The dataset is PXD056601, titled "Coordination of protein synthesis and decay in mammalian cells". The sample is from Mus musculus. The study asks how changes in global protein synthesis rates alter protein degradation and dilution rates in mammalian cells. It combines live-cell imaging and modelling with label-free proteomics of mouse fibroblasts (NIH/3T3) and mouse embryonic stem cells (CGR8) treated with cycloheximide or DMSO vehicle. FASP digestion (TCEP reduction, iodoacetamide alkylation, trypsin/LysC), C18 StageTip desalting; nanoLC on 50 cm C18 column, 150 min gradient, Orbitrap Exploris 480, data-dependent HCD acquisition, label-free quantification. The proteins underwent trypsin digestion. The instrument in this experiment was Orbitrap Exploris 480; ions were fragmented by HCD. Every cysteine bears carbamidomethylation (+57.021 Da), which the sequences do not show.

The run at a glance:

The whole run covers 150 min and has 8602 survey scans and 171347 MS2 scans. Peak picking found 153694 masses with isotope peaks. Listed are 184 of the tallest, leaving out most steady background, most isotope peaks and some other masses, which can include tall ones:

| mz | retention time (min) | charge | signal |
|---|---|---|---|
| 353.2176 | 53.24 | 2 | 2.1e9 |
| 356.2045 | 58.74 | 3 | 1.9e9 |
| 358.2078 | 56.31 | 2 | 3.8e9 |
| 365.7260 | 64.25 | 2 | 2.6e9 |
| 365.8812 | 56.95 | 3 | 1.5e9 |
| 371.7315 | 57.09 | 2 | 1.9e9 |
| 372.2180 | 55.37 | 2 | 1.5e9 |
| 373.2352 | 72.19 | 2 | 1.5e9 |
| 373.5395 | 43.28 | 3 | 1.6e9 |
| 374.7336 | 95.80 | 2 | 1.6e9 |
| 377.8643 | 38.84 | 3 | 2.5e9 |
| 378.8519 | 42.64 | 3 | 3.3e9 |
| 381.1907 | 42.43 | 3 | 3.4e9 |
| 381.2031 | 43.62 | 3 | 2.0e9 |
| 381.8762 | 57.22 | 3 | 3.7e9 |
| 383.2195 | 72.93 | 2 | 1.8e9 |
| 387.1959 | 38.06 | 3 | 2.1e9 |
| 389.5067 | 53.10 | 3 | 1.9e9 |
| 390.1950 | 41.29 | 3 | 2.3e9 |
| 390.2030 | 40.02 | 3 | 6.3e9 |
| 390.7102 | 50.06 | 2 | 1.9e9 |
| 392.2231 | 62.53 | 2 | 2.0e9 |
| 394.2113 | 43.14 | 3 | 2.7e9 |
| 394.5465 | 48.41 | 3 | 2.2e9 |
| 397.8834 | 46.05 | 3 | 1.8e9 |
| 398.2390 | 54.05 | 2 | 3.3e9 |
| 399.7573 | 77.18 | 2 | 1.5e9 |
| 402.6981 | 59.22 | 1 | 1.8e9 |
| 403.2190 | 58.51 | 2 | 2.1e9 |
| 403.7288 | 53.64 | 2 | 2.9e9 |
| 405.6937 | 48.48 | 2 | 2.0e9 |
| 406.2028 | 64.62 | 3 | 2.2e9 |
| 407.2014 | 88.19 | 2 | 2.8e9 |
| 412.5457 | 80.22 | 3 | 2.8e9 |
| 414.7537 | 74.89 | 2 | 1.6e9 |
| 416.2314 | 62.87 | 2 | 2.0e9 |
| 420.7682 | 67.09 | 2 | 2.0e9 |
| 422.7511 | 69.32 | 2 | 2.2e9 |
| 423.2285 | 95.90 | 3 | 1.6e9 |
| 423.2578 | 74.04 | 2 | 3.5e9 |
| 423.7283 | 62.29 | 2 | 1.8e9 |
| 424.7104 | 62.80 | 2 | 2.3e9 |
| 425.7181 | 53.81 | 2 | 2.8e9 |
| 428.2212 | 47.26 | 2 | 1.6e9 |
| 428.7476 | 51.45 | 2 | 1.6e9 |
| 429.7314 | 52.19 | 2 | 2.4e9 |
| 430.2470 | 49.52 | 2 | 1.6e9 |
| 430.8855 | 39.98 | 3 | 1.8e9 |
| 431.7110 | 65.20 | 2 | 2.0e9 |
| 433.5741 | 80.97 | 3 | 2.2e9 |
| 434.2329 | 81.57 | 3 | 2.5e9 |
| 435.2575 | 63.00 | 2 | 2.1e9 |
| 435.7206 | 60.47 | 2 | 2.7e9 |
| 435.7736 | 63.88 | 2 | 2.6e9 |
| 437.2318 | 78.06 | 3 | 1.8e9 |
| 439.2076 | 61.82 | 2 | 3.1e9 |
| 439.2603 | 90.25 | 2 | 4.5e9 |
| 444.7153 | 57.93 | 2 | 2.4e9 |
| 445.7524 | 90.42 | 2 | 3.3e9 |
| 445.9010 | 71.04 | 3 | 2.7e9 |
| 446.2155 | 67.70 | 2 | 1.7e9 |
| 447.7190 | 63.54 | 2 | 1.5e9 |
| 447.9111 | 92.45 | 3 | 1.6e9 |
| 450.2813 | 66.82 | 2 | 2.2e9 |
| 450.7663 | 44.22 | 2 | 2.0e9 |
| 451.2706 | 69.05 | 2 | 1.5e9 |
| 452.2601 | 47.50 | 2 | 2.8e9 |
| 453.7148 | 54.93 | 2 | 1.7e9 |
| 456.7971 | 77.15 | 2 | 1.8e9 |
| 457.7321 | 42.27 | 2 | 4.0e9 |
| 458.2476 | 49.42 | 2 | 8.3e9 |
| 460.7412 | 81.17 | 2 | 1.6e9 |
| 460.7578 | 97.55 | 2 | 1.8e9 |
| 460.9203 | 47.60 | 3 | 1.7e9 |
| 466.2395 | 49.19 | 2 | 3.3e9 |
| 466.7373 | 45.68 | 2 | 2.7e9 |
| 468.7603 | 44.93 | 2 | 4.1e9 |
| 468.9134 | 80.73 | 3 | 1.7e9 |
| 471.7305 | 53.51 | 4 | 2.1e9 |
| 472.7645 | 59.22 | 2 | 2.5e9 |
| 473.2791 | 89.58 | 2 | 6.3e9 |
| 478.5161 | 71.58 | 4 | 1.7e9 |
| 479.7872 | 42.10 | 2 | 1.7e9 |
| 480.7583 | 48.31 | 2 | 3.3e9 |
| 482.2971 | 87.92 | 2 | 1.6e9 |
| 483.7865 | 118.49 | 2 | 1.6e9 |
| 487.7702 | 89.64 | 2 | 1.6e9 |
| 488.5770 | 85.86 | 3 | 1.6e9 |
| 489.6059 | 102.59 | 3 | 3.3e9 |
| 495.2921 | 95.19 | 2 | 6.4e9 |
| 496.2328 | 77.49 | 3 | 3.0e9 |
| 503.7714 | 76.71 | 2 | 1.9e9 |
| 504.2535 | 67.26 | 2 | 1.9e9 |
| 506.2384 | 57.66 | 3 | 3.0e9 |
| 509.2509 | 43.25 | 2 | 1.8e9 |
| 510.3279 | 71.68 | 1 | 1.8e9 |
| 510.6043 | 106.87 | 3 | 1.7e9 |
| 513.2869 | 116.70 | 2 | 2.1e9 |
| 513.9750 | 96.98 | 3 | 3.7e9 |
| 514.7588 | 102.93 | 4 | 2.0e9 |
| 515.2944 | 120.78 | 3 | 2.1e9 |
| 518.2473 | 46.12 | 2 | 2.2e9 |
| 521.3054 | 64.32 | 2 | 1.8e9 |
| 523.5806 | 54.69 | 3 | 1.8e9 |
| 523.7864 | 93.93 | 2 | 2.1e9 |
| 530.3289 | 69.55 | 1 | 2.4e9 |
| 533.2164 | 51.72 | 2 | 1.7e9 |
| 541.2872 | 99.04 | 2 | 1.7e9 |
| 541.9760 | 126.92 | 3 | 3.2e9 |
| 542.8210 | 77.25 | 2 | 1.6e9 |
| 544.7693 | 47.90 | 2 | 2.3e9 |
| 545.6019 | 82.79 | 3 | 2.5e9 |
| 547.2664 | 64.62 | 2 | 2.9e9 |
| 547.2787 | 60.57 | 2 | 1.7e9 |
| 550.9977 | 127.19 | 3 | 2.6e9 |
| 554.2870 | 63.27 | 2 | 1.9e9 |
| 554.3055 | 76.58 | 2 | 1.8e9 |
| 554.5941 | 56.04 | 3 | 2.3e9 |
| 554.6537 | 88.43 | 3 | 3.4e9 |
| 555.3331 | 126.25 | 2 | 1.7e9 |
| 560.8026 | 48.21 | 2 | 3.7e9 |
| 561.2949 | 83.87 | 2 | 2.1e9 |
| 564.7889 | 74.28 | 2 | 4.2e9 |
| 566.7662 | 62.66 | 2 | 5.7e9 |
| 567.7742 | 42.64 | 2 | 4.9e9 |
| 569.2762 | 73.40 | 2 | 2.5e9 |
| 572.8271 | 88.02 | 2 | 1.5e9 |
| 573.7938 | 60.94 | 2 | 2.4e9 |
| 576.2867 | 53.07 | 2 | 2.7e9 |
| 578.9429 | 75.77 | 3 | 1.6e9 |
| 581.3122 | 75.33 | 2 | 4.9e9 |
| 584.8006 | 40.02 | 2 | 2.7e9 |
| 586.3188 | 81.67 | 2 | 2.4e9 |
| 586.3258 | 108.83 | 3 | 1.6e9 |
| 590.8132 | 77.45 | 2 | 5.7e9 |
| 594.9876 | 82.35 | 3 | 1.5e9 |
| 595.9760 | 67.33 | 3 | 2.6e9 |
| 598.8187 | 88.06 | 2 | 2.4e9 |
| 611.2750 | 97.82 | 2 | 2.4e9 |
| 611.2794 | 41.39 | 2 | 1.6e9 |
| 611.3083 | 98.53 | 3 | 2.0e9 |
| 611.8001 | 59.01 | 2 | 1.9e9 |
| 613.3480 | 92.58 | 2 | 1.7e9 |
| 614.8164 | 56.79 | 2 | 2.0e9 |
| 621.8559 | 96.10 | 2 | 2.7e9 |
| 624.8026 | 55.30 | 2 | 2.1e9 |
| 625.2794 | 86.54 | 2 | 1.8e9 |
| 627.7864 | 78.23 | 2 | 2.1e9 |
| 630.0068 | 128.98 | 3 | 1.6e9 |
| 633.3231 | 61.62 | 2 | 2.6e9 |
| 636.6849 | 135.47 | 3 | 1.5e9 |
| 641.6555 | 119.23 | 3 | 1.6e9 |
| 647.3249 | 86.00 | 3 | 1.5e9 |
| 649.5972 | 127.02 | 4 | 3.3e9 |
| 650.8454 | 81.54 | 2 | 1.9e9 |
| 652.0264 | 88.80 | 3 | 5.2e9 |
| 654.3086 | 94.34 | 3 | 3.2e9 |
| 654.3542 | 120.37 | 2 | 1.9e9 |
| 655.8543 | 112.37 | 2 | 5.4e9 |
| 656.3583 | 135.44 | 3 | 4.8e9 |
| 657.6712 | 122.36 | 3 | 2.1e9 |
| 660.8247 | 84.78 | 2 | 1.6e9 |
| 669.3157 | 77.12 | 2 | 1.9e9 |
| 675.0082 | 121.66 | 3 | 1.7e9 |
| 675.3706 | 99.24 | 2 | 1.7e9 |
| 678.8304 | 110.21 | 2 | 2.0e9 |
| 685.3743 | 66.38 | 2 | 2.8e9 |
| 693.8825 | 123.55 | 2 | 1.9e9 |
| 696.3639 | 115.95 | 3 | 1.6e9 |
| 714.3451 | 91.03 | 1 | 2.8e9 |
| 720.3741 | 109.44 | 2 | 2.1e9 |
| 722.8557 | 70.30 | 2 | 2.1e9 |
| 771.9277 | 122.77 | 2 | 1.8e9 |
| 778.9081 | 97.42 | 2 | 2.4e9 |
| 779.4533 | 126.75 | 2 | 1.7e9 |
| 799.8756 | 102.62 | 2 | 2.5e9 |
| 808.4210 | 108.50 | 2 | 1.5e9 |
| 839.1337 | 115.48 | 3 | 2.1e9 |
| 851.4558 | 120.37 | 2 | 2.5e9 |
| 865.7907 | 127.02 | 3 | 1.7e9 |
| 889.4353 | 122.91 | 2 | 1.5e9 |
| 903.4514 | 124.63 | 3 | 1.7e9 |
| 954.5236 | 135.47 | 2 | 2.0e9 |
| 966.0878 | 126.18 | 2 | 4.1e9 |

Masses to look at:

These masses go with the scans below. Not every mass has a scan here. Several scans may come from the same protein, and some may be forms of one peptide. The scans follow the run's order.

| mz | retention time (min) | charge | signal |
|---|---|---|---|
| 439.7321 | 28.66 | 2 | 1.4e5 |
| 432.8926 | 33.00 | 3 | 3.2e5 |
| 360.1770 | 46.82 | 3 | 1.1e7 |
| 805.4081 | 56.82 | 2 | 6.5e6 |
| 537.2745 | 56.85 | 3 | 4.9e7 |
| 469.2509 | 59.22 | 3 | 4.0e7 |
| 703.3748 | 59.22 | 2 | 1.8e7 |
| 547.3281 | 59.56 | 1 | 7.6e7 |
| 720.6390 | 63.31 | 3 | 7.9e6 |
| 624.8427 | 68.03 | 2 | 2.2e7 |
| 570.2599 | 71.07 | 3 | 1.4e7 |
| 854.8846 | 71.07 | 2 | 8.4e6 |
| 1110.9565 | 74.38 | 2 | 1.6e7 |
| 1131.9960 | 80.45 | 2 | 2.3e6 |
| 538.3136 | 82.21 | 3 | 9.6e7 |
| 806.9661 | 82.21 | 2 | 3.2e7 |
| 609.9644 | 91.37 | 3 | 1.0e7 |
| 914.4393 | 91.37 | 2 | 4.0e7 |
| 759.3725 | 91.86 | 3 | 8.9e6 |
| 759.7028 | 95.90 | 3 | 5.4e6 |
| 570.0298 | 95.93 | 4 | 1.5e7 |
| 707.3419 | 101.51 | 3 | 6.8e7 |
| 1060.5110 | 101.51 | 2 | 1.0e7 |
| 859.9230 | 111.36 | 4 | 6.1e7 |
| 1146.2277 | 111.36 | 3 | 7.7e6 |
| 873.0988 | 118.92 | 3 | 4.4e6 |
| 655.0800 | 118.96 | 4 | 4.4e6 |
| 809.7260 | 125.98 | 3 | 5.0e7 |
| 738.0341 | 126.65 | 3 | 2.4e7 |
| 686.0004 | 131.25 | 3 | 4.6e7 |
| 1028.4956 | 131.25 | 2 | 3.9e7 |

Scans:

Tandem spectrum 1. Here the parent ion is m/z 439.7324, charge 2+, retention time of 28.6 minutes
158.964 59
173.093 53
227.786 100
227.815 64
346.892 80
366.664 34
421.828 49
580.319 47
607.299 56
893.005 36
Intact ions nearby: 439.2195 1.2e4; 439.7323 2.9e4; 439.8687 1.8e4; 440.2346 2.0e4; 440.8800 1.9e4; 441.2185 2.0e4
Suggested sequence: ATVASSSQK
Est. probability: 0.90
From: Septin-9 (Septin9, Q80UG5)
Annotated peaks: 607.299 = y6; 173.093 = b2

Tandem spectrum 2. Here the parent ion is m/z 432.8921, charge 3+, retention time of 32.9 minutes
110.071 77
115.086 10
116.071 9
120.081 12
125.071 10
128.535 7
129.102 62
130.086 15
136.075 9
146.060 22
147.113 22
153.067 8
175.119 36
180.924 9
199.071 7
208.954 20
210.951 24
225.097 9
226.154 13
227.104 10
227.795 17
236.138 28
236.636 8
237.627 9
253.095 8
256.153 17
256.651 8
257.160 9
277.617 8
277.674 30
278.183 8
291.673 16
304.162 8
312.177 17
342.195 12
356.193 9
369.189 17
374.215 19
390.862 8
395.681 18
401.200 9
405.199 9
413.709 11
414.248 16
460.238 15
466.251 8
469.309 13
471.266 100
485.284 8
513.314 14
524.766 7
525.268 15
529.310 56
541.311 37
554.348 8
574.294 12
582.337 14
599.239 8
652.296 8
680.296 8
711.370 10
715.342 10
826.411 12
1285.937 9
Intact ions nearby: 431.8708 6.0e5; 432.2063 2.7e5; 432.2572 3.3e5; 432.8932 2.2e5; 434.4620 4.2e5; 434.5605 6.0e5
Suggested sequence: RKEPAEDPAQR
Est. probability: 0.99
From: tRNA (guanine(26)-N(2))-dimethyltransferase (Trmt1, Q3TX08)
Annotated peaks: 175.119 = y1; 374.215 = y3; 471.266 = y4; 236.138 = y4++; 715.342 = y6; 414.248 = b3; 256.153 = b4++; 582.337 = b5; 291.673 = b5++; 711.370 = b6; 356.193 = b6++; 826.411 = b7; 413.709 = b7++; 405.199 = b7-NH3++

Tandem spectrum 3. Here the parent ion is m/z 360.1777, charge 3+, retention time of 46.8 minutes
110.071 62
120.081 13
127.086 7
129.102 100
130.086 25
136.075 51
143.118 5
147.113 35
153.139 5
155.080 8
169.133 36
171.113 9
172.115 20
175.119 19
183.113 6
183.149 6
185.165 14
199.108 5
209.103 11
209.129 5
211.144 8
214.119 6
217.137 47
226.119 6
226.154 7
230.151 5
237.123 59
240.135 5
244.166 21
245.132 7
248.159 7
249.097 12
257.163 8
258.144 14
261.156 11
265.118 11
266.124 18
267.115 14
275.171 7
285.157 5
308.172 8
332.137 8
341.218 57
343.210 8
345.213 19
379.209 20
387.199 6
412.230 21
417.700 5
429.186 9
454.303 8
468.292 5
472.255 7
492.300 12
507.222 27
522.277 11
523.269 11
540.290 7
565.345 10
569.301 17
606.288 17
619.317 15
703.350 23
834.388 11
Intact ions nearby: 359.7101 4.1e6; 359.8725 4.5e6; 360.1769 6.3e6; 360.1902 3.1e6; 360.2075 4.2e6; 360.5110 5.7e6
Suggested sequence: MLMYQHQK
Est. probability: 0.99
From: tRNA (guanine(26)-N(2))-dimethyltransferase (Trmt1, Q3TX08)
Annotated peaks: 147.113 = y1; 275.171 = y2; 412.230 = y3; 540.290 = y4; 703.350 = y5; 834.388 = y6; 417.700 = y6++; 245.132 = b2; 129.102 = y1-H2O; 130.086 = y1-NH3; 257.163 = y2-H2O; 258.144 = y2-NH3; 522.277 = y4-H2O; 217.137 = a2; 429.186 = internal-YQH; 110.071 = immonium H; 136.075 = immonium Y

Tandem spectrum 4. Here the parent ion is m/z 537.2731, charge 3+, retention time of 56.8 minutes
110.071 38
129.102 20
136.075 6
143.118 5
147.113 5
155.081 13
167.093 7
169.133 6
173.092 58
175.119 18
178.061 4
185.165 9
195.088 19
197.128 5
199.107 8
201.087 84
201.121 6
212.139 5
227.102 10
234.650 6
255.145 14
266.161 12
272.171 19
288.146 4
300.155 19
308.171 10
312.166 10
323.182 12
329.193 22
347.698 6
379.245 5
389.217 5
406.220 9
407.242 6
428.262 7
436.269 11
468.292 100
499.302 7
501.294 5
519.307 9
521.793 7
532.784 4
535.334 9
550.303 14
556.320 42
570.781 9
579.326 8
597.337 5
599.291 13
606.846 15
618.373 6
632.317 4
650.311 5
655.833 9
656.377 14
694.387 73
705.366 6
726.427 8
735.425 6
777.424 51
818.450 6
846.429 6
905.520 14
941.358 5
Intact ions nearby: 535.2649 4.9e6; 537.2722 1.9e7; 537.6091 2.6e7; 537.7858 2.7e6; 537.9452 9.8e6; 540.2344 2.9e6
Suggested sequence: AEVLGHKT(ph)PEPVPR
Est. probability: 0.99
From: Septin-9 (Septin9, Q80UG5)
Annotated peaks: 175.119 = y1; 272.171 = y2; 468.292 = y4; 234.650 = y4++; 597.337 = y5; 694.387 = y6; 347.698 = y6++; 570.781 = y9++; 599.291 = y10++; 655.833 = y11++; 705.366 = y12++; 201.087 = b2; 300.155 = b3; 255.145 = y2-NH3; 579.326 = y5-H2O; 777.424 = y7-H3PO4; 389.217 = y7-H3PO4++; 905.520 = y8-H3PO4; 521.793 = y9-H3PO4++; 550.303 = y10-H3PO4++; 606.846 = y11-H3PO4++; 656.377 = y12-H3PO4++; 818.450 = b8-H3PO4; 173.092 = a2; 167.093 = internal-GH-CO; 169.133 = internal-PV-CO; 195.088 = internal-GH; 197.128 = internal-PV; 199.107 = internal-PE-CO; 227.102 = internal-PE; 266.161 = internal-HK; 308.171 = internal-LGH; 323.182 = internal-GHK; 407.242 = internal-VLGH; 436.269 = internal-LGHK; 110.071 = immonium H

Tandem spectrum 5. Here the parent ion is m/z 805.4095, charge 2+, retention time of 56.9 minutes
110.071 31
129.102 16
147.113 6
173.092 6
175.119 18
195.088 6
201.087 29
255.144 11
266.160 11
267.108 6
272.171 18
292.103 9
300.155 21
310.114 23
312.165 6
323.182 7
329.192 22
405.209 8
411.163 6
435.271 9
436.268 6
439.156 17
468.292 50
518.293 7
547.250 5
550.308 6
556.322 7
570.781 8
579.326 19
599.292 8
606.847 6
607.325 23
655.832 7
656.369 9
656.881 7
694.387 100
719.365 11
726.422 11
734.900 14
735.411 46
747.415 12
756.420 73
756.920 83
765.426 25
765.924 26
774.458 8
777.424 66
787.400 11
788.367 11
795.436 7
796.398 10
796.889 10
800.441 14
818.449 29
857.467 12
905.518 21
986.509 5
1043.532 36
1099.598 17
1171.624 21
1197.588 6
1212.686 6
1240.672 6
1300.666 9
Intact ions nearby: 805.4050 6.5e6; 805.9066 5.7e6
Same neutral mass as scan 4, in a different charge state and at about the same time. The peaks in common include that scan's b3, y1, y2, y4, y6, y9++, y10++ and y11++.
Suggested sequence: AEVLGHKT(ph)PEPVPR
Est. probability: 0.98
From: Septin-9 (Septin9, Q80UG5)
Annotated peaks: 175.119 = y1; 272.171 = y2; 468.292 = y4; 694.387 = y6; 570.781 = y9++; 599.292 = y10++; 655.832 = y11++; 201.087 = b2; 300.155 = b3; 607.325 = b6; 735.411 = b7; 255.144 = y2-NH3; 579.326 = y5-H2O; 777.424 = y7-H3PO4; 905.518 = y8-H3PO4; 1099.598 = y10-H3PO4; 550.308 = y10-H3PO4++; 1212.686 = y11-H3PO4; 606.847 = y11-H3PO4++; 818.449 = b8-H3PO4; 1240.672 = b12-H3PO4; 173.092 = a2; 756.420 = prec-H3PO4++; 796.398 = prec-H2O++; 796.889 = prec-NH3++; 195.088 = internal-GH; 266.160 = internal-HK; 292.103 = internal-KT(ph)-H2O; 310.114 = internal-KT(ph); 323.182 = internal-GHK; 436.268 = internal-LGHK; 110.071 = immonium H; 756.920 = prec-H3PO4++ isotope

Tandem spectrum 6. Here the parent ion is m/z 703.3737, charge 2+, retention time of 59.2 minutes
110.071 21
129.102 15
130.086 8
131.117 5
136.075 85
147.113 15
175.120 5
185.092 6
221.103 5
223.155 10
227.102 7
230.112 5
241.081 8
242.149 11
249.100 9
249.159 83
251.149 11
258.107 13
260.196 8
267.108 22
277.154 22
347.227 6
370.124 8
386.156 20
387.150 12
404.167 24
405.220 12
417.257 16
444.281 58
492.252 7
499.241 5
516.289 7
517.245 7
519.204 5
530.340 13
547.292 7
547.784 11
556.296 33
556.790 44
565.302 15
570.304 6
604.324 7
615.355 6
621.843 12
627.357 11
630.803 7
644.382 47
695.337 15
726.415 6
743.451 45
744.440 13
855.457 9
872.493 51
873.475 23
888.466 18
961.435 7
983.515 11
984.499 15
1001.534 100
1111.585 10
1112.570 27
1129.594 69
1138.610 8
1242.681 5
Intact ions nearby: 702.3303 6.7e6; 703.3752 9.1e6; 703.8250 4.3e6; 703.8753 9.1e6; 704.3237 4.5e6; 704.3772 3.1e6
Suggested sequence: YLQEEVNINRK
Est. probability: 0.99
From: Septin-9 (Septin9, Q80UG5)
Annotated peaks: 147.113 = y1; 417.257 = y3; 530.340 = y4; 644.382 = y5; 743.451 = y6; 872.493 = y7; 1001.534 = y8; 1129.594 = y9; 565.302 = y9++; 1242.681 = y10; 621.843 = y10++; 277.154 = b2; 129.102 = y1-H2O; 130.086 = y1-NH3; 627.357 = y5-NH3; 1111.585 = y9-H2O; 1112.570 = y9-NH3; 556.296 = y9-H2O++; 556.790 = y9-NH3++; 249.159 = a2; 230.112 = internal-QE-CO; 242.149 = internal-LQ; 258.107 = internal-QE; 387.150 = internal-QEE; 136.075 = immonium Y
Likely interfering peptide: EHHITIDDPSLK (2+), giving 260.196 = y2; 267.108 = b2; 347.227 = y3; 404.167 = b3; 444.281 = y4; 888.466 = y8; 961.435 = b8; 1138.610 = y10

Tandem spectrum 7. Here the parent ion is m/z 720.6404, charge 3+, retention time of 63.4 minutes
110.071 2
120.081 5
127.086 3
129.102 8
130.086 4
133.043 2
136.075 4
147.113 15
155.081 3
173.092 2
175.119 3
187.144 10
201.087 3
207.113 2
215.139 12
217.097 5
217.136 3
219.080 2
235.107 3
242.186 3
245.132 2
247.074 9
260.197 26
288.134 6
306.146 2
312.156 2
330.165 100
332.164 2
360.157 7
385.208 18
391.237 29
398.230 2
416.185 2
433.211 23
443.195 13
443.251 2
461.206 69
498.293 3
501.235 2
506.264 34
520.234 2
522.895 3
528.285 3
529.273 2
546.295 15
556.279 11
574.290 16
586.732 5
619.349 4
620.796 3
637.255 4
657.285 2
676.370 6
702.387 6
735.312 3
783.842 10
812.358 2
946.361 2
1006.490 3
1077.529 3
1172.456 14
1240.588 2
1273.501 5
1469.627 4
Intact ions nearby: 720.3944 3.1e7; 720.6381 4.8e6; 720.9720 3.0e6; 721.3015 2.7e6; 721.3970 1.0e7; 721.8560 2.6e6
Suggested sequence: FSAACGPPVTPECEHCGQR
Est. probability: 0.90
From: tRNA (guanine(26)-N(2))-dimethyltransferase (Trmt1, Q3TX08)
Annotated peaks: 175.119 = y1; 520.234 = y4; 657.285 = y5; 946.361 = y7; 1172.456 = y9; 586.732 = y9++; 1273.501 = y10; 637.255 = y10++; 1469.627 = y12; 735.312 = y12++; 783.842 = y13++; 812.358 = y14++; 235.107 = b2; 306.146 = b3; 217.097 = b2-H2O; 288.134 = b3-H2O; 207.113 = a2; 110.071 = immonium H; 120.081 = immonium F; 133.043 = immonium C(cam)

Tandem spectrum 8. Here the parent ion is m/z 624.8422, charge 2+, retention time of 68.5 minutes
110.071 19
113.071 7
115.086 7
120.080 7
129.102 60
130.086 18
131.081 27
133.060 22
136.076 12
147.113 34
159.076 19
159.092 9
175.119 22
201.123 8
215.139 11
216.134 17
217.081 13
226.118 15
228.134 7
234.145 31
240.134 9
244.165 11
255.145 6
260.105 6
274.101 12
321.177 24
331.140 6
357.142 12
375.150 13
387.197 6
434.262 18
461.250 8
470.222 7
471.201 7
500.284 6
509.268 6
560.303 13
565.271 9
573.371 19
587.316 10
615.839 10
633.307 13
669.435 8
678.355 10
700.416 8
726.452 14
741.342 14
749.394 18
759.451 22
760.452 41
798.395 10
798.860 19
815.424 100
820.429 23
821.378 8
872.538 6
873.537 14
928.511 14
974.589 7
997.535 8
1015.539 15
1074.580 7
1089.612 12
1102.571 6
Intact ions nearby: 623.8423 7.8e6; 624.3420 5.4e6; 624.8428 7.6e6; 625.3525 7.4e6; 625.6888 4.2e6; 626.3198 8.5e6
Suggested sequence: RTEISIDISSK
Est. probability: 0.99
From: Septin-9 (Septin9, Q80UG5)
Annotated peaks: 147.113 = y1; 234.145 = y2; 321.177 = y3; 434.262 = y4; 749.394 = y7; 387.197 = b3; 500.284 = b4; 587.316 = b5; 815.424 = b7; 928.511 = b8; 1015.539 = b9; 1102.571 = b10; 129.102 = y1-H2O; 130.086 = y1-NH3; 216.134 = y2-H2O; 798.395 = b7-NH3; 997.535 = b9-H2O; 1074.580 = a10; 615.839 = prec-H2O++

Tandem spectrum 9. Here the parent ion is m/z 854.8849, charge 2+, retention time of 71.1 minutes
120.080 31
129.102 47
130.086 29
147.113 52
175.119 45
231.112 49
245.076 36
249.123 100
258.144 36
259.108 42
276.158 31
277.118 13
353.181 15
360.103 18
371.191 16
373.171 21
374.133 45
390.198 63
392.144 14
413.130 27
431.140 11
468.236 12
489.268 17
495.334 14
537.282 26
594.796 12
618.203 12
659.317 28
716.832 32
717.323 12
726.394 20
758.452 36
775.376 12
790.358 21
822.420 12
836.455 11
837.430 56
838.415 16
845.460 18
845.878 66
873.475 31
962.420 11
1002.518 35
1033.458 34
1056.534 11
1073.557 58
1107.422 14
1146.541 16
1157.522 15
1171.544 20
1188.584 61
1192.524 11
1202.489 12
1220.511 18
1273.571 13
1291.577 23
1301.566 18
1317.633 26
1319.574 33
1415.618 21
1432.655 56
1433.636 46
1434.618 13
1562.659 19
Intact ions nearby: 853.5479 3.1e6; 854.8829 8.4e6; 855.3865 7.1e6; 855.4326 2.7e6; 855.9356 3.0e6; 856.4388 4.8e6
Suggested sequence: EFDEDAEDRLVNEK
Est. probability: 0.99
From: Septin-9 (Septin9, Q80UG5)
Annotated peaks: 147.113 = y1; 276.158 = y2; 390.198 = y3; 489.268 = y4; 758.452 = y6; 873.475 = y7; 1002.518 = y8; 1073.557 = y9; 537.282 = y9++; 1188.584 = y10; 594.796 = y10++; 1317.633 = y11; 659.317 = y11++; 1432.655 = y12; 716.832 = y12++; 790.358 = y13++; 277.118 = b2; 392.144 = b3; 1107.422 = b9; 1220.511 = b10; 1319.574 = b11; 1562.659 = b13; 129.102 = y1-H2O; 130.086 = y1-NH3; 258.144 = y2-H2O; 373.171 = y3-NH3; 1056.534 = y9-NH3; 259.108 = b2-H2O; 374.133 = b3-H2O; 618.203 = b5-H2O; 1202.489 = b10-H2O; 1301.566 = b11-H2O; 1415.618 = b12-H2O; 249.123 = a2; 1291.577 = a11; 845.878 = prec-H2O++; 245.076 = internal-DE; 360.103 = internal-DED; 120.080 = immonium F
Likely interfering peptide: EGEDMIAEEHFGSEK (2+), giving 431.140 = b4; 962.420 = y8; 1033.458 = y9; 1146.541 = y10

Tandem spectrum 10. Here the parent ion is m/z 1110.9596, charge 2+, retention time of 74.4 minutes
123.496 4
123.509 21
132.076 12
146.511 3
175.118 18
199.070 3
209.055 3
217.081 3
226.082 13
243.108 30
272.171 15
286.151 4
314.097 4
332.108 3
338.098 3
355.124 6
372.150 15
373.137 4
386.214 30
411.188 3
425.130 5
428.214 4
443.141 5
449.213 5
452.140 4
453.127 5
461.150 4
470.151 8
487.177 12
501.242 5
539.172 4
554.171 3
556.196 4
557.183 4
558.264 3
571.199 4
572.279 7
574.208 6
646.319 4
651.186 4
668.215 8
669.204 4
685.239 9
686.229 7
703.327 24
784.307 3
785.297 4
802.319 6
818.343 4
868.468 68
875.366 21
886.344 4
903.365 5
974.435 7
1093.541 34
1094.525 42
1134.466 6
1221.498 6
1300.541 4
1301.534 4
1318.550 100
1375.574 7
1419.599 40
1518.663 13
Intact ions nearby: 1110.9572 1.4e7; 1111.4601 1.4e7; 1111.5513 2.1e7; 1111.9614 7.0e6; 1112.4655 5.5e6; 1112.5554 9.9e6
Suggested sequence: NQEDSEVTPSCVGDMADNPR
Est. probability: 0.99
From: Septin-9 (Septin9, Q80UG5)
Annotated peaks: 175.118 = y1; 272.171 = y2; 386.214 = y3; 501.242 = y4; 572.279 = y5; 818.343 = y7; 875.366 = y8; 974.435 = y9; 1134.466 = y10; 1221.498 = y11; 1318.550 = y12; 1419.599 = y13; 1518.663 = y14; 243.108 = b2; 372.150 = b3; 487.177 = b4; 574.208 = b5; 802.319 = b7; 903.365 = b8; 1300.541 = y12-H2O; 1301.534 = y12-NH3; 226.082 = b2-NH3; 355.124 = b3-NH3; 470.151 = b4-NH3; 556.196 = b5-H2O; 557.183 = b5-NH3; 685.239 = b6-H2O; 686.229 = b6-NH3; 784.307 = b7-H2O; 785.297 = b7-NH3; 886.344 = b8-NH3; 199.070 = internal-SE-H2O; 217.081 = internal-SE; 314.097 = internal-EDS-H2O; 332.108 = internal-EDS; 373.137 = internal-QED; 461.150 = internal-EDSE

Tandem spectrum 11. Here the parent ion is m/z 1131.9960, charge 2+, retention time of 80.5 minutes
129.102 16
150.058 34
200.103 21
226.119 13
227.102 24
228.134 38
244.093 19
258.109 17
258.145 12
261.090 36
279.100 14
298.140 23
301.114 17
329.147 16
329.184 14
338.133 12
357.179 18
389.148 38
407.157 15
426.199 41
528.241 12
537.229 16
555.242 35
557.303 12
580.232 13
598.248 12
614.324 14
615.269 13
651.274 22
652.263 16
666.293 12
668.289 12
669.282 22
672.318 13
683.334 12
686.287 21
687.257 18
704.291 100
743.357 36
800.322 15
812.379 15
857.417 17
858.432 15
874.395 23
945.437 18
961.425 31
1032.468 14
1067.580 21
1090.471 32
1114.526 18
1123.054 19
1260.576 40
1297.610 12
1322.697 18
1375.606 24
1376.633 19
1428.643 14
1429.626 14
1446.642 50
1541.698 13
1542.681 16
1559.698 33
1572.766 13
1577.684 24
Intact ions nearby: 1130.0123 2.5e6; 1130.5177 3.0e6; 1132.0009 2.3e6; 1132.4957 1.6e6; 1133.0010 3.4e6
Suggested sequence: LNEGNSAMAN(deam)GIEKEPEAQEM
Est. probability: 0.99
From: Septin-9 (Septin9, Q80UG5)
Annotated peaks: 150.058 = y1; 279.100 = y2; 407.157 = y3; 704.291 = y6; 961.425 = y8; 1090.471 = y9; 1260.576 = y11; 1375.606 = y12; 1446.642 = y13; 1577.684 = y14; 228.134 = b2; 357.179 = b3; 528.241 = b5; 615.269 = b6; 1559.698 = b15; 261.090 = y2-H2O; 389.148 = y3-H2O; 686.287 = y6-H2O; 687.257 = y6-NH3; 1428.643 = y13-H2O; 1429.626 = y13-NH3; 598.248 = b6-NH3; 669.282 = b7-NH3; 800.322 = b8-NH3; 1541.698 = b15-H2O; 1542.681 = b15-NH3; 329.184 = a3; 200.103 = internal-AQ; 227.102 = internal-EP; 244.093 = internal-NE; 258.109 = internal-QE; 258.145 = internal-EK; 298.140 = internal-PEA; 301.114 = internal-NEG; 329.147 = internal-EAQ; 426.199 = internal-PEAQ; 555.242 = internal-PEAQE

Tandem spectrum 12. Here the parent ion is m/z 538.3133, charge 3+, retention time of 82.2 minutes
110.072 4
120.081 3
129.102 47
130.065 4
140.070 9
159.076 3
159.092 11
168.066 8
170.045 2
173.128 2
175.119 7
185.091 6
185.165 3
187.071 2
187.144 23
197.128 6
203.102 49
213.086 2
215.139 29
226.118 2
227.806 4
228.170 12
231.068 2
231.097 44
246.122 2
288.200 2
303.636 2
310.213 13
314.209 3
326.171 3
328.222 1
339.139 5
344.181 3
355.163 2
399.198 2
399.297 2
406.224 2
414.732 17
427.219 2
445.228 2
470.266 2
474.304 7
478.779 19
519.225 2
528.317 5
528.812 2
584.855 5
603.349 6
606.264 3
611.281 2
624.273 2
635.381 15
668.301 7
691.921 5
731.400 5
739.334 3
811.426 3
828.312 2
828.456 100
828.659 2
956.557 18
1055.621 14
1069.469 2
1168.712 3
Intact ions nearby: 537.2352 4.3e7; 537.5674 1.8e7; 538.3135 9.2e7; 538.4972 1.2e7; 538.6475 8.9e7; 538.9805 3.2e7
Suggested sequence: TEITIVKPQESVLR
Est. probability: 0.99
From: Septin-9 (Septin9, Q80UG5)
Annotated peaks: 175.119 = y1; 288.200 = y2; 474.304 = y4; 603.349 = y5; 731.400 = y6; 828.456 = y7; 414.732 = y7++; 956.557 = y8; 478.779 = y8++; 1055.621 = y9; 528.317 = y9++; 1168.712 = y10; 584.855 = y10++; 635.381 = y11++; 691.921 = y12++; 231.097 = b2; 344.181 = b3; 445.228 = b4; 811.426 = y7-NH3; 470.266 = y8-NH3++; 213.086 = b2-H2O; 326.171 = b3-H2O; 427.219 = b4-H2O; 203.102 = a2; 187.144 = internal-IT-CO; 197.128 = internal-IT-H2O; 215.139 = internal-IT; 226.118 = internal-PQ; 228.170 = internal-VK; 310.213 = internal-ITI-H2O; 314.209 = internal-TIV; 328.222 = internal-ITI; 355.163 = internal-PQE

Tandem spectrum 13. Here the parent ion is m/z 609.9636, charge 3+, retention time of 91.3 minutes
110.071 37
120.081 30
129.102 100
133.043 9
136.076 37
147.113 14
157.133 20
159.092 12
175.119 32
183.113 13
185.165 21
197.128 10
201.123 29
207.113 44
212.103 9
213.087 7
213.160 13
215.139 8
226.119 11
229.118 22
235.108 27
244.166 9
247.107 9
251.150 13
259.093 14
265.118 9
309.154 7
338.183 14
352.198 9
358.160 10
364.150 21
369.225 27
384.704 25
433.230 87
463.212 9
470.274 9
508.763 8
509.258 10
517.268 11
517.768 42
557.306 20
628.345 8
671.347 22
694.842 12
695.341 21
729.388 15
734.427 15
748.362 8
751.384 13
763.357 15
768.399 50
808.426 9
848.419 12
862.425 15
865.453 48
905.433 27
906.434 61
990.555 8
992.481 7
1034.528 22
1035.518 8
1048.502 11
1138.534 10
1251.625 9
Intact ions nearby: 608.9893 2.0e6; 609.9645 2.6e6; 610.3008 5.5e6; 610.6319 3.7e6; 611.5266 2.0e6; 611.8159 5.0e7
Suggested sequence: SFEVEEIEPPNSTPPR
Est. probability: 0.99
From: Septin-9 (Septin9, Q80UG5)
Annotated peaks: 175.119 = y1; 369.225 = y3; 470.274 = y4; 557.306 = y5; 671.347 = y6; 768.399 = y7; 384.704 = y7++; 865.453 = y8; 433.230 = y8++; 235.108 = b2; 364.150 = b3; 352.198 = y3-NH3; 848.419 = y8-NH3; 207.113 = a2; 309.154 = internal-PPN; 358.160 = internal-EVE; 120.081 = immonium F

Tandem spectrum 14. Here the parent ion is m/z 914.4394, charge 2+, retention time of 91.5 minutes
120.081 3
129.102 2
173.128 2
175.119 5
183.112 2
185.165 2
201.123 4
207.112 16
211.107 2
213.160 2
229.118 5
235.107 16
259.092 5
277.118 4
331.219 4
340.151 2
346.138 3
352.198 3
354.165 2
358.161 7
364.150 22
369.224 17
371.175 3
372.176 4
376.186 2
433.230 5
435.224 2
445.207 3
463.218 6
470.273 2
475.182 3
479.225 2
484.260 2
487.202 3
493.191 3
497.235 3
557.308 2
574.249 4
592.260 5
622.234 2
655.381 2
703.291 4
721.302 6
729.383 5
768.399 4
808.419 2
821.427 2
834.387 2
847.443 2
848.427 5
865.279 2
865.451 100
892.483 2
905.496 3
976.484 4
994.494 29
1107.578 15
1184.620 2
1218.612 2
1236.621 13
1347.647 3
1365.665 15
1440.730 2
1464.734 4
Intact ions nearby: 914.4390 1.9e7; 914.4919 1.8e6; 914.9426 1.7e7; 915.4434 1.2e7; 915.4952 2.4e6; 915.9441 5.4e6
The same neutral mass as scan 13, in a different charge state and at about the same time. The peaks in common include that scan's b3, y1, y3, y4, y5, y7, y8 and y8++.
Suggested sequence: SFEVEEIEPPNSTPPR
Est. probability: 0.99
From: Septin-9 (Septin9, Q80UG5)
Annotated peaks: 175.119 = y1; 369.224 = y3; 470.273 = y4; 557.308 = y5; 768.399 = y7; 865.451 = y8; 433.230 = y8++; 994.494 = y9; 1107.578 = y10; 1236.621 = y11; 1365.665 = y12; 1464.734 = y13; 235.107 = b2; 364.150 = b3; 463.218 = b4; 592.260 = b5; 721.302 = b6; 834.387 = b7; 352.198 = y3-NH3; 847.443 = y8-H2O; 848.427 = y8-NH3; 976.484 = y9-H2O; 1218.612 = y11-H2O; 1347.647 = y12-H2O; 346.138 = b3-H2O; 445.207 = b4-H2O; 574.249 = b5-H2O; 703.291 = b6-H2O; 207.112 = a2; 435.224 = a4; 201.123 = internal-EV-CO; 211.107 = internal-EV-H2O; 229.118 = internal-EV; 259.092 = internal-EE; 277.118 = internal-FE; 340.151 = internal-EVE-H2O; 354.165 = internal-EEI-H2O; 358.161 = internal-EVE; 372.176 = internal-EEI; 376.186 = internal-FEV; 487.202 = internal-EVEE; 497.235 = internal-PPNST; 120.081 = immonium F

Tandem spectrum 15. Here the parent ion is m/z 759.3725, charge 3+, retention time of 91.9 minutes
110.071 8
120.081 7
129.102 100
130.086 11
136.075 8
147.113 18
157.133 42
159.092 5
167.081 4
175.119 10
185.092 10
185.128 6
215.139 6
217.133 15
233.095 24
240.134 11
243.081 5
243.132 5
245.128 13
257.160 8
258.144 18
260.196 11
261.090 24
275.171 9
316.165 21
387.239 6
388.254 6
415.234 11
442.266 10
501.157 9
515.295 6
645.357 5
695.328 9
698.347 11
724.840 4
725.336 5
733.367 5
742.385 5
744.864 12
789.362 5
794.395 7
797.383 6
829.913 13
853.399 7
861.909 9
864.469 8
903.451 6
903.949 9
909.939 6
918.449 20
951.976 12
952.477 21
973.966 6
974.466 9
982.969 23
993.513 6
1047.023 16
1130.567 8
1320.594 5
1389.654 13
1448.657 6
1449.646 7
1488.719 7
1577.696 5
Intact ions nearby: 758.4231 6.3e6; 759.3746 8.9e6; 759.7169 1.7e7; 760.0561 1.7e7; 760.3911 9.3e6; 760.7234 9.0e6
Suggested sequence: EMIPFAVVGSDHEYQVNGKR
Est. probability: 0.99
From: Septin-9 (Septin9, Q80UG5)
Annotated peaks: 175.119 = y1; 864.469 = y7; 993.513 = y8; 1130.567 = y9; 1389.654 = y12; 695.328 = y12++; 1488.719 = y13; 744.864 = y13++; 794.395 = y14++; 829.913 = y15++; 903.451 = y16++; 951.976 = y17++; 261.090 = b2; 243.081 = b2-H2O; 233.095 = a2; 316.165 = internal-PFA; 415.234 = internal-PFAV; 110.071 = immonium H; 120.081 = immonium F; 136.075 = immonium Y; 903.949 = y16++ isotope; 952.477 = y17++ isotope

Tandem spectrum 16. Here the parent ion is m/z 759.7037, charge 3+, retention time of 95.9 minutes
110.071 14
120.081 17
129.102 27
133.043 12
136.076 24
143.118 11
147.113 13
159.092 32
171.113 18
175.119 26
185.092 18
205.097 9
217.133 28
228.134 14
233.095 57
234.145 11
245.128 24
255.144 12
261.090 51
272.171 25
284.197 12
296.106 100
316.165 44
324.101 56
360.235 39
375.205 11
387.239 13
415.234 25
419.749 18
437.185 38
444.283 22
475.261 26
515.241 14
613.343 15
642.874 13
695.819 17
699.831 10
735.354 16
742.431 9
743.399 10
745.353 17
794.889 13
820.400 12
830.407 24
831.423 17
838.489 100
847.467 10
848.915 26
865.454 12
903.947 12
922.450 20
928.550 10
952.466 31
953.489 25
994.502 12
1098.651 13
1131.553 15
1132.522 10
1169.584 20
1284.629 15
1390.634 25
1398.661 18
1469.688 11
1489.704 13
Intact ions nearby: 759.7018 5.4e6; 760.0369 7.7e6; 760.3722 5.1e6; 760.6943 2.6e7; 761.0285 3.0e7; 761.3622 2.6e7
Compared with scan 15, the neutral mass is about 0.99 Da heavier. The peaks in common include that scan's b2 and y1. Shifted by that mass, divided by the ion's charge: that scan's y7 to 865.454, y8 to 994.502, y9 to 1131.553, y12 to 1390.634, y12++ to 695.819.
Suggested sequence: EMIPFAVVGSDHEYQVN(deam)GKR
Est. probability: 0.99
From: Septin-9 (Septin9, Q80UG5)
Annotated peaks: 175.119 = y1; 360.235 = y3; 475.261 = y4; 865.454 = y7; 994.502 = y8; 1131.553 = y9; 1390.634 = y12; 695.819 = y12++; 1489.704 = y13; 745.353 = y13++; 794.889 = y14++; 830.407 = y15++; 903.947 = y16++; 952.466 = y17++; 261.090 = b2; 233.095 = a2; 316.165 = internal-PFA; 415.234 = internal-PFAV; 110.071 = immonium H; 120.081 = immonium F; 136.076 = immonium Y

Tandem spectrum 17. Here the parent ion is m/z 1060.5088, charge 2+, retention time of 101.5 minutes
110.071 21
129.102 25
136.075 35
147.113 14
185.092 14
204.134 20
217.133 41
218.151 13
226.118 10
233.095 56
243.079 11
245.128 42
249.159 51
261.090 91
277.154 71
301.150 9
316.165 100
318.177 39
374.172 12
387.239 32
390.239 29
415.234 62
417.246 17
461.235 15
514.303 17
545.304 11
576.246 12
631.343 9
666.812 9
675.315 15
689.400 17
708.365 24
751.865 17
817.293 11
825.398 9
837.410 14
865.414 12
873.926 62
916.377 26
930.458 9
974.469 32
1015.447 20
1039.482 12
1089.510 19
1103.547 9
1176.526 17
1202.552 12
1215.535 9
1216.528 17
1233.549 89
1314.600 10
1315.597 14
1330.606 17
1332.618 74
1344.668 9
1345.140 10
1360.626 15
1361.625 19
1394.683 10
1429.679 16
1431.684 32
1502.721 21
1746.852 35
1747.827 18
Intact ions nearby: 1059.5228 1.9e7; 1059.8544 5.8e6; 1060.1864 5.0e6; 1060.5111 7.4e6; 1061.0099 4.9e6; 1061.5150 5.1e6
Relative to scan 15, the neutral mass is about 156.09 Da lighter. Recurring here: scan 15's b2. Moved by the same mass: scan 15's y7 to 708.365 (y6 here), y8 to 837.410 (y7 here), y9 to 974.469 (y8 here), y12 to 1233.549 (y11 here), y13 to 1332.618 (y12 here).
Suggested sequence: EMIPFAVVGSDHEYQVNGK
Est. probability: 0.99
From: Septin-9 (Septin9, Q80UG5)
Annotated peaks: 147.113 = y1; 204.134 = y2; 318.177 = y3; 417.246 = y4; 545.304 = y5; 708.365 = y6; 837.410 = y7; 974.469 = y8; 1176.526 = y10; 1233.549 = y11; 1332.618 = y12; 666.812 = y12++; 1431.684 = y13; 1502.721 = y14; 751.865 = y14++; 825.398 = y15++; 1746.852 = y16; 873.926 = y16++; 930.458 = y17++; 261.090 = b2; 374.172 = b3; 129.102 = y1-H2O; 301.150 = y3-NH3; 1215.535 = y11-H2O; 1216.528 = y11-NH3; 1314.600 = y12-H2O; 1315.597 = y12-NH3; 865.414 = y16-NH3++; 243.079 = b2-H2O; 233.095 = a2; 217.133 = internal-PF-CO; 245.128 = internal-PF; 316.165 = internal-PFA; 415.234 = internal-PFAV; 514.303 = internal-PFAVV; 110.071 = immonium H; 136.075 = immonium Y

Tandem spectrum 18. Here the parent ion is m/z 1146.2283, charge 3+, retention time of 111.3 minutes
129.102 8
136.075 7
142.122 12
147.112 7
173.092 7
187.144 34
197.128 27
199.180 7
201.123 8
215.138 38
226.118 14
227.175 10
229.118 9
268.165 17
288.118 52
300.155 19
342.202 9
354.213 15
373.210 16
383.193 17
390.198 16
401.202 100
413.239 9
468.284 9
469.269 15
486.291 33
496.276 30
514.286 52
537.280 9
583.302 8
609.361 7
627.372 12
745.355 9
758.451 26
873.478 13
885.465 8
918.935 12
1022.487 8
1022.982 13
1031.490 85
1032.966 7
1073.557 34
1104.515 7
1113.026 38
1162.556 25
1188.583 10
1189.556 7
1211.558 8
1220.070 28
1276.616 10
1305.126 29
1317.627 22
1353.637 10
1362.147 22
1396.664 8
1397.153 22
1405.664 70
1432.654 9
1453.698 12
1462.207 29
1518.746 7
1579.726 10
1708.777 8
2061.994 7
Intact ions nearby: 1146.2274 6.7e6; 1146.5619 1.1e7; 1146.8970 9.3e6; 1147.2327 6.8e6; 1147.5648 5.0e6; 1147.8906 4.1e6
Relative to scan 9, this peptide measures about 1727.91 Da heavier. The peaks in common include scan 9's y3, y6, y7, y9, y9++, y10, y11 and y12.
Suggested sequence: ITADLLSNGIDVYPQKEFDEDAEDRLVNEK
Est. probability: 0.99
From: Septin-9 (Septin9, Q80UG5)
Annotated peaks: 147.112 = y1; 390.198 = y3; 758.451 = y6; 873.478 = y7; 1073.557 = y9; 537.280 = y9++; 1188.583 = y10; 1317.627 = y11; 1432.654 = y12; 1579.726 = y13; 1708.777 = y14; 918.935 = y15++; 2061.994 = y17; 1031.490 = y17++; 1113.026 = y18++; 1162.556 = y19++; 1220.070 = y20++; 1276.616 = y21++; 1305.126 = y22++; 1362.147 = y23++; 1405.664 = y24++; 1462.207 = y25++; 1518.746 = y26++; 215.138 = b2; 401.202 = b4; 514.286 = b5; 627.372 = b6; 885.465 = b9; 129.102 = y1-H2O; 1022.487 = y17-H2O++; 1022.982 = y17-NH3++; 1104.515 = y18-NH3++; 1211.558 = y20-NH3++; 1353.637 = y23-NH3++; 1396.664 = y24-H2O++; 1397.153 = y24-NH3++; 1453.698 = y25-NH3++; 197.128 = b2-H2O; 268.165 = b3-H2O; 383.193 = b4-H2O; 496.276 = b5-H2O; 609.361 = b6-H2O; 187.144 = a2; 373.210 = a4; 486.291 = a5; 173.092 = internal-TA; 199.180 = internal-LL-CO; 201.123 = internal-LS; 226.118 = internal-PQ; 227.175 = internal-LL; 229.118 = internal-DL; 288.118 = internal-TAD; 300.155 = internal-ADL; 342.202 = internal-DLL; 354.213 = internal-PQK; 413.239 = internal-ADLL; 745.355 = internal-PQKEFD; 136.075 = immonium Y

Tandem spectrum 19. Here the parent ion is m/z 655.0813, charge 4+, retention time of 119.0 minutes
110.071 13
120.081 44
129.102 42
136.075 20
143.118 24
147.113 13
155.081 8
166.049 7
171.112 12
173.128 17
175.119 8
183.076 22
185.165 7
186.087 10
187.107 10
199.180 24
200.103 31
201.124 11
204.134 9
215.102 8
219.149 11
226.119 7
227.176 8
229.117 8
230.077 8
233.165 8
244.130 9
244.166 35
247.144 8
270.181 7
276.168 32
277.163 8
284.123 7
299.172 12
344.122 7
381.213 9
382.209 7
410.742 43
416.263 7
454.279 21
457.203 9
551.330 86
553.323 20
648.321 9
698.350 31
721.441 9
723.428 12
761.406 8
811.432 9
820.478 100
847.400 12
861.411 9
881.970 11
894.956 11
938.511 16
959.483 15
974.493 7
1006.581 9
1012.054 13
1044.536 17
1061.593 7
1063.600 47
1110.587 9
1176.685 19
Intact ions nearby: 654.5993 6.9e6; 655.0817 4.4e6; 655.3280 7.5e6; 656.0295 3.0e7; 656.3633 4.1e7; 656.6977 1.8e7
Suggested sequence: VDVFREDLCSKTENLLGSYFPK
Est. probability: 0.90
From: Proteasome activator complex subunit 1 (Psme1, P97371)
Annotated peaks: 147.113 = y1; 244.166 = y2; 698.350 = y6; 811.432 = y7; 215.102 = b2; 861.411 = b7; 974.493 = b8; 847.400 = b14++; 129.102 = y1-H2O; 187.107 = a2; 120.081 = immonium F; 136.075 = immonium Y
Likely interfering peptide: AQQGIVFLDEVDKIGSVPGIHQLR (4+), giving 175.119 = y1; 200.103 = b2; 416.263 = y3; 553.323 = y4; 723.428 = y6; 820.478 = y7; 1006.581 = y9; 1063.600 = y10; 1176.685 = y11

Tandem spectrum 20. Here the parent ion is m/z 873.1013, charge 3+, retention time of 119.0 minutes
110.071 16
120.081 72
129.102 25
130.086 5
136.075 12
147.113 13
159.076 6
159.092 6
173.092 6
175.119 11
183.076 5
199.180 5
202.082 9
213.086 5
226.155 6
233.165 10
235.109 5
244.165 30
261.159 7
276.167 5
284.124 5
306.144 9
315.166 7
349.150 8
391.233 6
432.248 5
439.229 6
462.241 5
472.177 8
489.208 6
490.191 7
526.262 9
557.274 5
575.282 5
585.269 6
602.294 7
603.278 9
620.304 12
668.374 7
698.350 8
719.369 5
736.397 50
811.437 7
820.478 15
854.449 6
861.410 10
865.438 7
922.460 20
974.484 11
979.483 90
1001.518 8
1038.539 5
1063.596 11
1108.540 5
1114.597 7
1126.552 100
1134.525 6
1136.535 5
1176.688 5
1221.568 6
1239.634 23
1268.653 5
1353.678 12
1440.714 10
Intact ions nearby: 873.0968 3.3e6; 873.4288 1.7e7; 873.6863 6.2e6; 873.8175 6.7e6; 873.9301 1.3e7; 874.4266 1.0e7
Same neutral mass as scan 19, at another charge and at about the same time. Recurring here: that scan's b7, b8, y1, y2, y6 and y7.
Suggested sequence: VDVFREDLCSKTENLLGSYFPK
Est. probability: 0.90
From: Proteasome activator complex subunit 1 (Psme1, P97371)
Annotated peaks: 147.113 = y1; 244.165 = y2; 391.233 = y3; 698.350 = y6; 811.437 = y7; 1268.653 = y11; 861.410 = b7; 974.484 = b8; 1134.525 = b9; 129.102 = y1-H2O; 130.086 = y1-NH3; 226.155 = y2-H2O; 120.081 = immonium F; 136.075 = immonium Y

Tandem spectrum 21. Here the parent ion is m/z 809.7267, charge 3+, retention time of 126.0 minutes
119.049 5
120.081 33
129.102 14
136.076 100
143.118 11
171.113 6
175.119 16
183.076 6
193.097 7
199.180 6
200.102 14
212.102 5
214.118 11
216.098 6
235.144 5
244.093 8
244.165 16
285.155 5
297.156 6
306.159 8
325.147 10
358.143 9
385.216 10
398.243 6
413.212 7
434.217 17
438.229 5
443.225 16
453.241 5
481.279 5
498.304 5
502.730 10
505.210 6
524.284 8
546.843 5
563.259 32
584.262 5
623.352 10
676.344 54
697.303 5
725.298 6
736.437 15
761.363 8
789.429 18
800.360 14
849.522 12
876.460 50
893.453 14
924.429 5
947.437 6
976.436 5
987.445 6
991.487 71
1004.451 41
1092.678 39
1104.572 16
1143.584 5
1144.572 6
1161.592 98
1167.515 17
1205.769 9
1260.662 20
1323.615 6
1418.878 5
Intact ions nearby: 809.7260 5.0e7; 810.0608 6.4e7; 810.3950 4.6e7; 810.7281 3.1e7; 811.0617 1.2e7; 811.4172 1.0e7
Suggested sequence: NEKAPMEFGYVGIDSILEQMR
Est. probability: 0.99
From: Septin-9 (Septin9, Q80UG5)
Annotated peaks: 175.119 = y1; 306.159 = y2; 434.217 = y3; 563.259 = y4; 676.344 = y5; 789.429 = y6; 876.460 = y7; 991.487 = y8; 1104.572 = y9; 1161.592 = y10; 1260.662 = y11; 244.093 = b2; 443.225 = b4; 800.360 = b7; 947.437 = b8; 1004.451 = b9; 502.730 = b9++; 1167.515 = b10; 584.262 = b10++; 1323.615 = b12; 1143.584 = y10-H2O; 1144.572 = y10-NH3; 216.098 = a2; 143.118 = internal-GI-CO; 171.113 = internal-GI; 358.143 = internal-PME; 505.210 = internal-PMEF; 725.298 = internal-PMEFGY; 120.081 = immonium F; 136.076 = immonium Y

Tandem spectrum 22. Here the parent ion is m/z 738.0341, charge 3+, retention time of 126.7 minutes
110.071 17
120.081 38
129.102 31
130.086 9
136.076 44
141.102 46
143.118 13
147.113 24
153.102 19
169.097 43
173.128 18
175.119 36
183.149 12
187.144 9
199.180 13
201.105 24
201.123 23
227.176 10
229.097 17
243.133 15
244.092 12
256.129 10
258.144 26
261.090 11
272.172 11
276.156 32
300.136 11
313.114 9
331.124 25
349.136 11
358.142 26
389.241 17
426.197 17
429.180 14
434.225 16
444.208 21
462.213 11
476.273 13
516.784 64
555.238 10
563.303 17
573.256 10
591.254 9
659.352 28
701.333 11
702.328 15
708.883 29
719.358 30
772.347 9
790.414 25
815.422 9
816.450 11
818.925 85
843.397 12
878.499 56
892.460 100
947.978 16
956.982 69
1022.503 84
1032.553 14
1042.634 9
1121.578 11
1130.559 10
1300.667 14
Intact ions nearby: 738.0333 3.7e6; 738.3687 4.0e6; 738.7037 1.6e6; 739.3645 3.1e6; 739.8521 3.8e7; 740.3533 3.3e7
Suggested sequence: APMEFGYVGIDSILEQMRR
Est. probability: 0.99
From: Septin-9 (Septin9, Q80UG5)
Annotated peaks: 175.119 = y1; 719.358 = y5; 1032.553 = y8; 516.784 = y8++; 659.352 = y11++; 708.883 = y12++; 790.414 = y13++; 818.925 = y14++; 892.460 = y15++; 956.982 = y16++; 1022.503 = y17++; 169.097 = b2; 300.136 = b3; 429.180 = b4; 702.328 = y5-NH3; 815.422 = y6-NH3; 1130.559 = y9-NH3; 1300.667 = y11-NH3; 947.978 = y16-H2O++; 141.102 = a2; 173.128 = internal-SI-CO; 199.180 = internal-IL-CO; 201.123 = internal-SI; 227.176 = internal-IL; 243.133 = internal-LE; 261.090 = internal-ME; 358.142 = internal-PME; 120.081 = immonium F; 136.076 = immonium Y

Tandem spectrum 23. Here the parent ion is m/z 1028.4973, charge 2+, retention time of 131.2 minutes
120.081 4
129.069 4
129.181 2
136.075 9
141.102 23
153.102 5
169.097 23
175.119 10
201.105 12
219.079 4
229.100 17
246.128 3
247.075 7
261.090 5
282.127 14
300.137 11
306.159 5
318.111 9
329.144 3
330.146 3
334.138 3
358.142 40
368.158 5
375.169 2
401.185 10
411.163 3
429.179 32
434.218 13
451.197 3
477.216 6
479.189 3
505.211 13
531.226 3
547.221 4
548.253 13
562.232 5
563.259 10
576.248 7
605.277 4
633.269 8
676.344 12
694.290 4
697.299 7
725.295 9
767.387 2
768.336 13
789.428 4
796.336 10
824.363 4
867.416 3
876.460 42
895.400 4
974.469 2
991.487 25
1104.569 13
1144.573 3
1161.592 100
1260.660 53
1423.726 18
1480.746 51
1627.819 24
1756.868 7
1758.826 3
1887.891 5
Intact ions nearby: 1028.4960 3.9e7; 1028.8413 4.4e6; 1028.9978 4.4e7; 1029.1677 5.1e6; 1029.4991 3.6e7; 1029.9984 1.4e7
Against scan 22, the neutral mass is about 156.10 Da lighter. Shared peaks include scan 22's b2, b3, b4 and y1. Moved by the same mass: that scan's y5 to 563.259 (y4 here), y8 to 876.460 (y7 here).
Suggested sequence: APMEFGYVGIDSILEQMR
Est. probability: 0.99
From: Septin-9 (Septin9, Q80UG5)
Annotated peaks: 175.119 = y1; 306.159 = y2; 434.218 = y3; 563.259 = y4; 676.344 = y5; 789.428 = y6; 876.460 = y7; 991.487 = y8; 1104.569 = y9; 1161.592 = y10; 1260.660 = y11; 1423.726 = y12; 1480.746 = y13; 1627.819 = y14; 1756.868 = y15; 1887.891 = y16; 169.097 = b2; 300.137 = b3; 429.179 = b4; 576.248 = b5; 633.269 = b6; 796.336 = b7; 895.400 = b8; 974.469 = y8-NH3; 1144.573 = y10-NH3; 282.127 = b3-H2O; 141.102 = a2; 401.185 = a4; 548.253 = a5; 605.277 = a6; 768.336 = a7; 201.105 = internal-PM-CO; 229.100 = internal-PM; 261.090 = internal-ME; 334.138 = internal-EFG; 358.142 = internal-PME; 368.158 = internal-FGY; 505.211 = internal-PMEF; 562.232 = internal-PMEFG; 725.295 = internal-PMEFGY; 120.081 = immonium F; 136.075 = immonium Y

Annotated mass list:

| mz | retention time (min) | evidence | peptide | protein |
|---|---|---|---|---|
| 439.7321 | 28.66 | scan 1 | ATVASSSQK | Septin9 |
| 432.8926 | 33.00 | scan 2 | RKEPAEDPAQR | Trmt1 |
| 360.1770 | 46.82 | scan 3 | MLMYQHQK | Trmt1 |
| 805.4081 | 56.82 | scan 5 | AEVLGHKT(ph)PEPVPR | Septin9 |
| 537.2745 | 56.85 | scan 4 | AEVLGHKT(ph)PEPVPR | Septin9 |
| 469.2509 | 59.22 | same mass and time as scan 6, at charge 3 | YLQEEVNINRK | Septin9 |
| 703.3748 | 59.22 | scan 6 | YLQEEVNINRK | Septin9 |
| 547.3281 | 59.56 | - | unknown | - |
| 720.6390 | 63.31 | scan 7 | FSAACGPPVTPECEHCGQR | Trmt1 |
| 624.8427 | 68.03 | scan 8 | RTEISIDISSK | Septin9 |
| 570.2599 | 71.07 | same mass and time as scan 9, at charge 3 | EFDEDAEDRLVNEK | Septin9 |
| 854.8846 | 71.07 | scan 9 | EFDEDAEDRLVNEK | Septin9 |
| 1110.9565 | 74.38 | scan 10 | NQEDSEVTPSCVGDMADNPR | Septin9 |
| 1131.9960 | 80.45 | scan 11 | LNEGNSAMAN(deam)GIEKEPEAQEM | Septin9 |
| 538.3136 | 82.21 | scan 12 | TEITIVKPQESVLR | Septin9 |
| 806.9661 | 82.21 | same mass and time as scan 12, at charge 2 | TEITIVKPQESVLR | Septin9 |
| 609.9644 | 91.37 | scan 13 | SFEVEEIEPPNSTPPR | Septin9 |
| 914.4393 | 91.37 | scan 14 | SFEVEEIEPPNSTPPR | Septin9 |
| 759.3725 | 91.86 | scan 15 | EMIPFAVVGSDHEYQVNGKR | Septin9 |
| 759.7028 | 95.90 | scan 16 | EMIPFAVVGSDHEYQVN(deam)GKR | Septin9 |
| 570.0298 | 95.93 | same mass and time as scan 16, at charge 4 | EMIPFAVVGSDHEYQVN(deam)GKR | Septin9 |
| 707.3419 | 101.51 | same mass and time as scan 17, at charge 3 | EMIPFAVVGSDHEYQVNGK | Septin9 |
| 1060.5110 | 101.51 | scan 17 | EMIPFAVVGSDHEYQVNGK | Septin9 |
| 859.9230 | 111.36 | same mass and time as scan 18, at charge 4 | ITADLLSNGIDVYPQKEFDEDAEDRLVNEK | Septin9 |
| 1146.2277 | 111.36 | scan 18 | ITADLLSNGIDVYPQKEFDEDAEDRLVNEK | Septin9 |
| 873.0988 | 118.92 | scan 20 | VDVFREDLCSKTENLLGSYFPK | Psme1 |
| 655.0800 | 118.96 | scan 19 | VDVFREDLCSKTENLLGSYFPK | Psme1 |
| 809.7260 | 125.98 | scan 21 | NEKAPMEFGYVGIDSILEQMR | Septin9 |
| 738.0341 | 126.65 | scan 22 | APMEFGYVGIDSILEQMRR | Septin9 |
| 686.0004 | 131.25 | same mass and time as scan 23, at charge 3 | APMEFGYVGIDSILEQMR | Septin9 |
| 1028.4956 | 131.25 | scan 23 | APMEFGYVGIDSILEQMR | Septin9 |

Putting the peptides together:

- Scans 1, 4, 5, 6, 8, 9, 10, 11, 12, 13, 14, 15, 16, 17, 18, 21, 22 and 23: 15 peptides of Septin-9 (Septin9, Q80UG5). These scans cover residues 30-45, 54-62, 107-117, 136-149, 151-164, 236-255, 267-288, 388-398, 459-488, 491-510 and 563-583 of its 583 residues.
- Scans 2, 3 and 7: 3 peptides of tRNA (guanine(26)-N(2))-dimethyltransferase (Trmt1, Q3TX08). These scans cover residues 214-221, 371-389 and 586-596 of its 663 residues.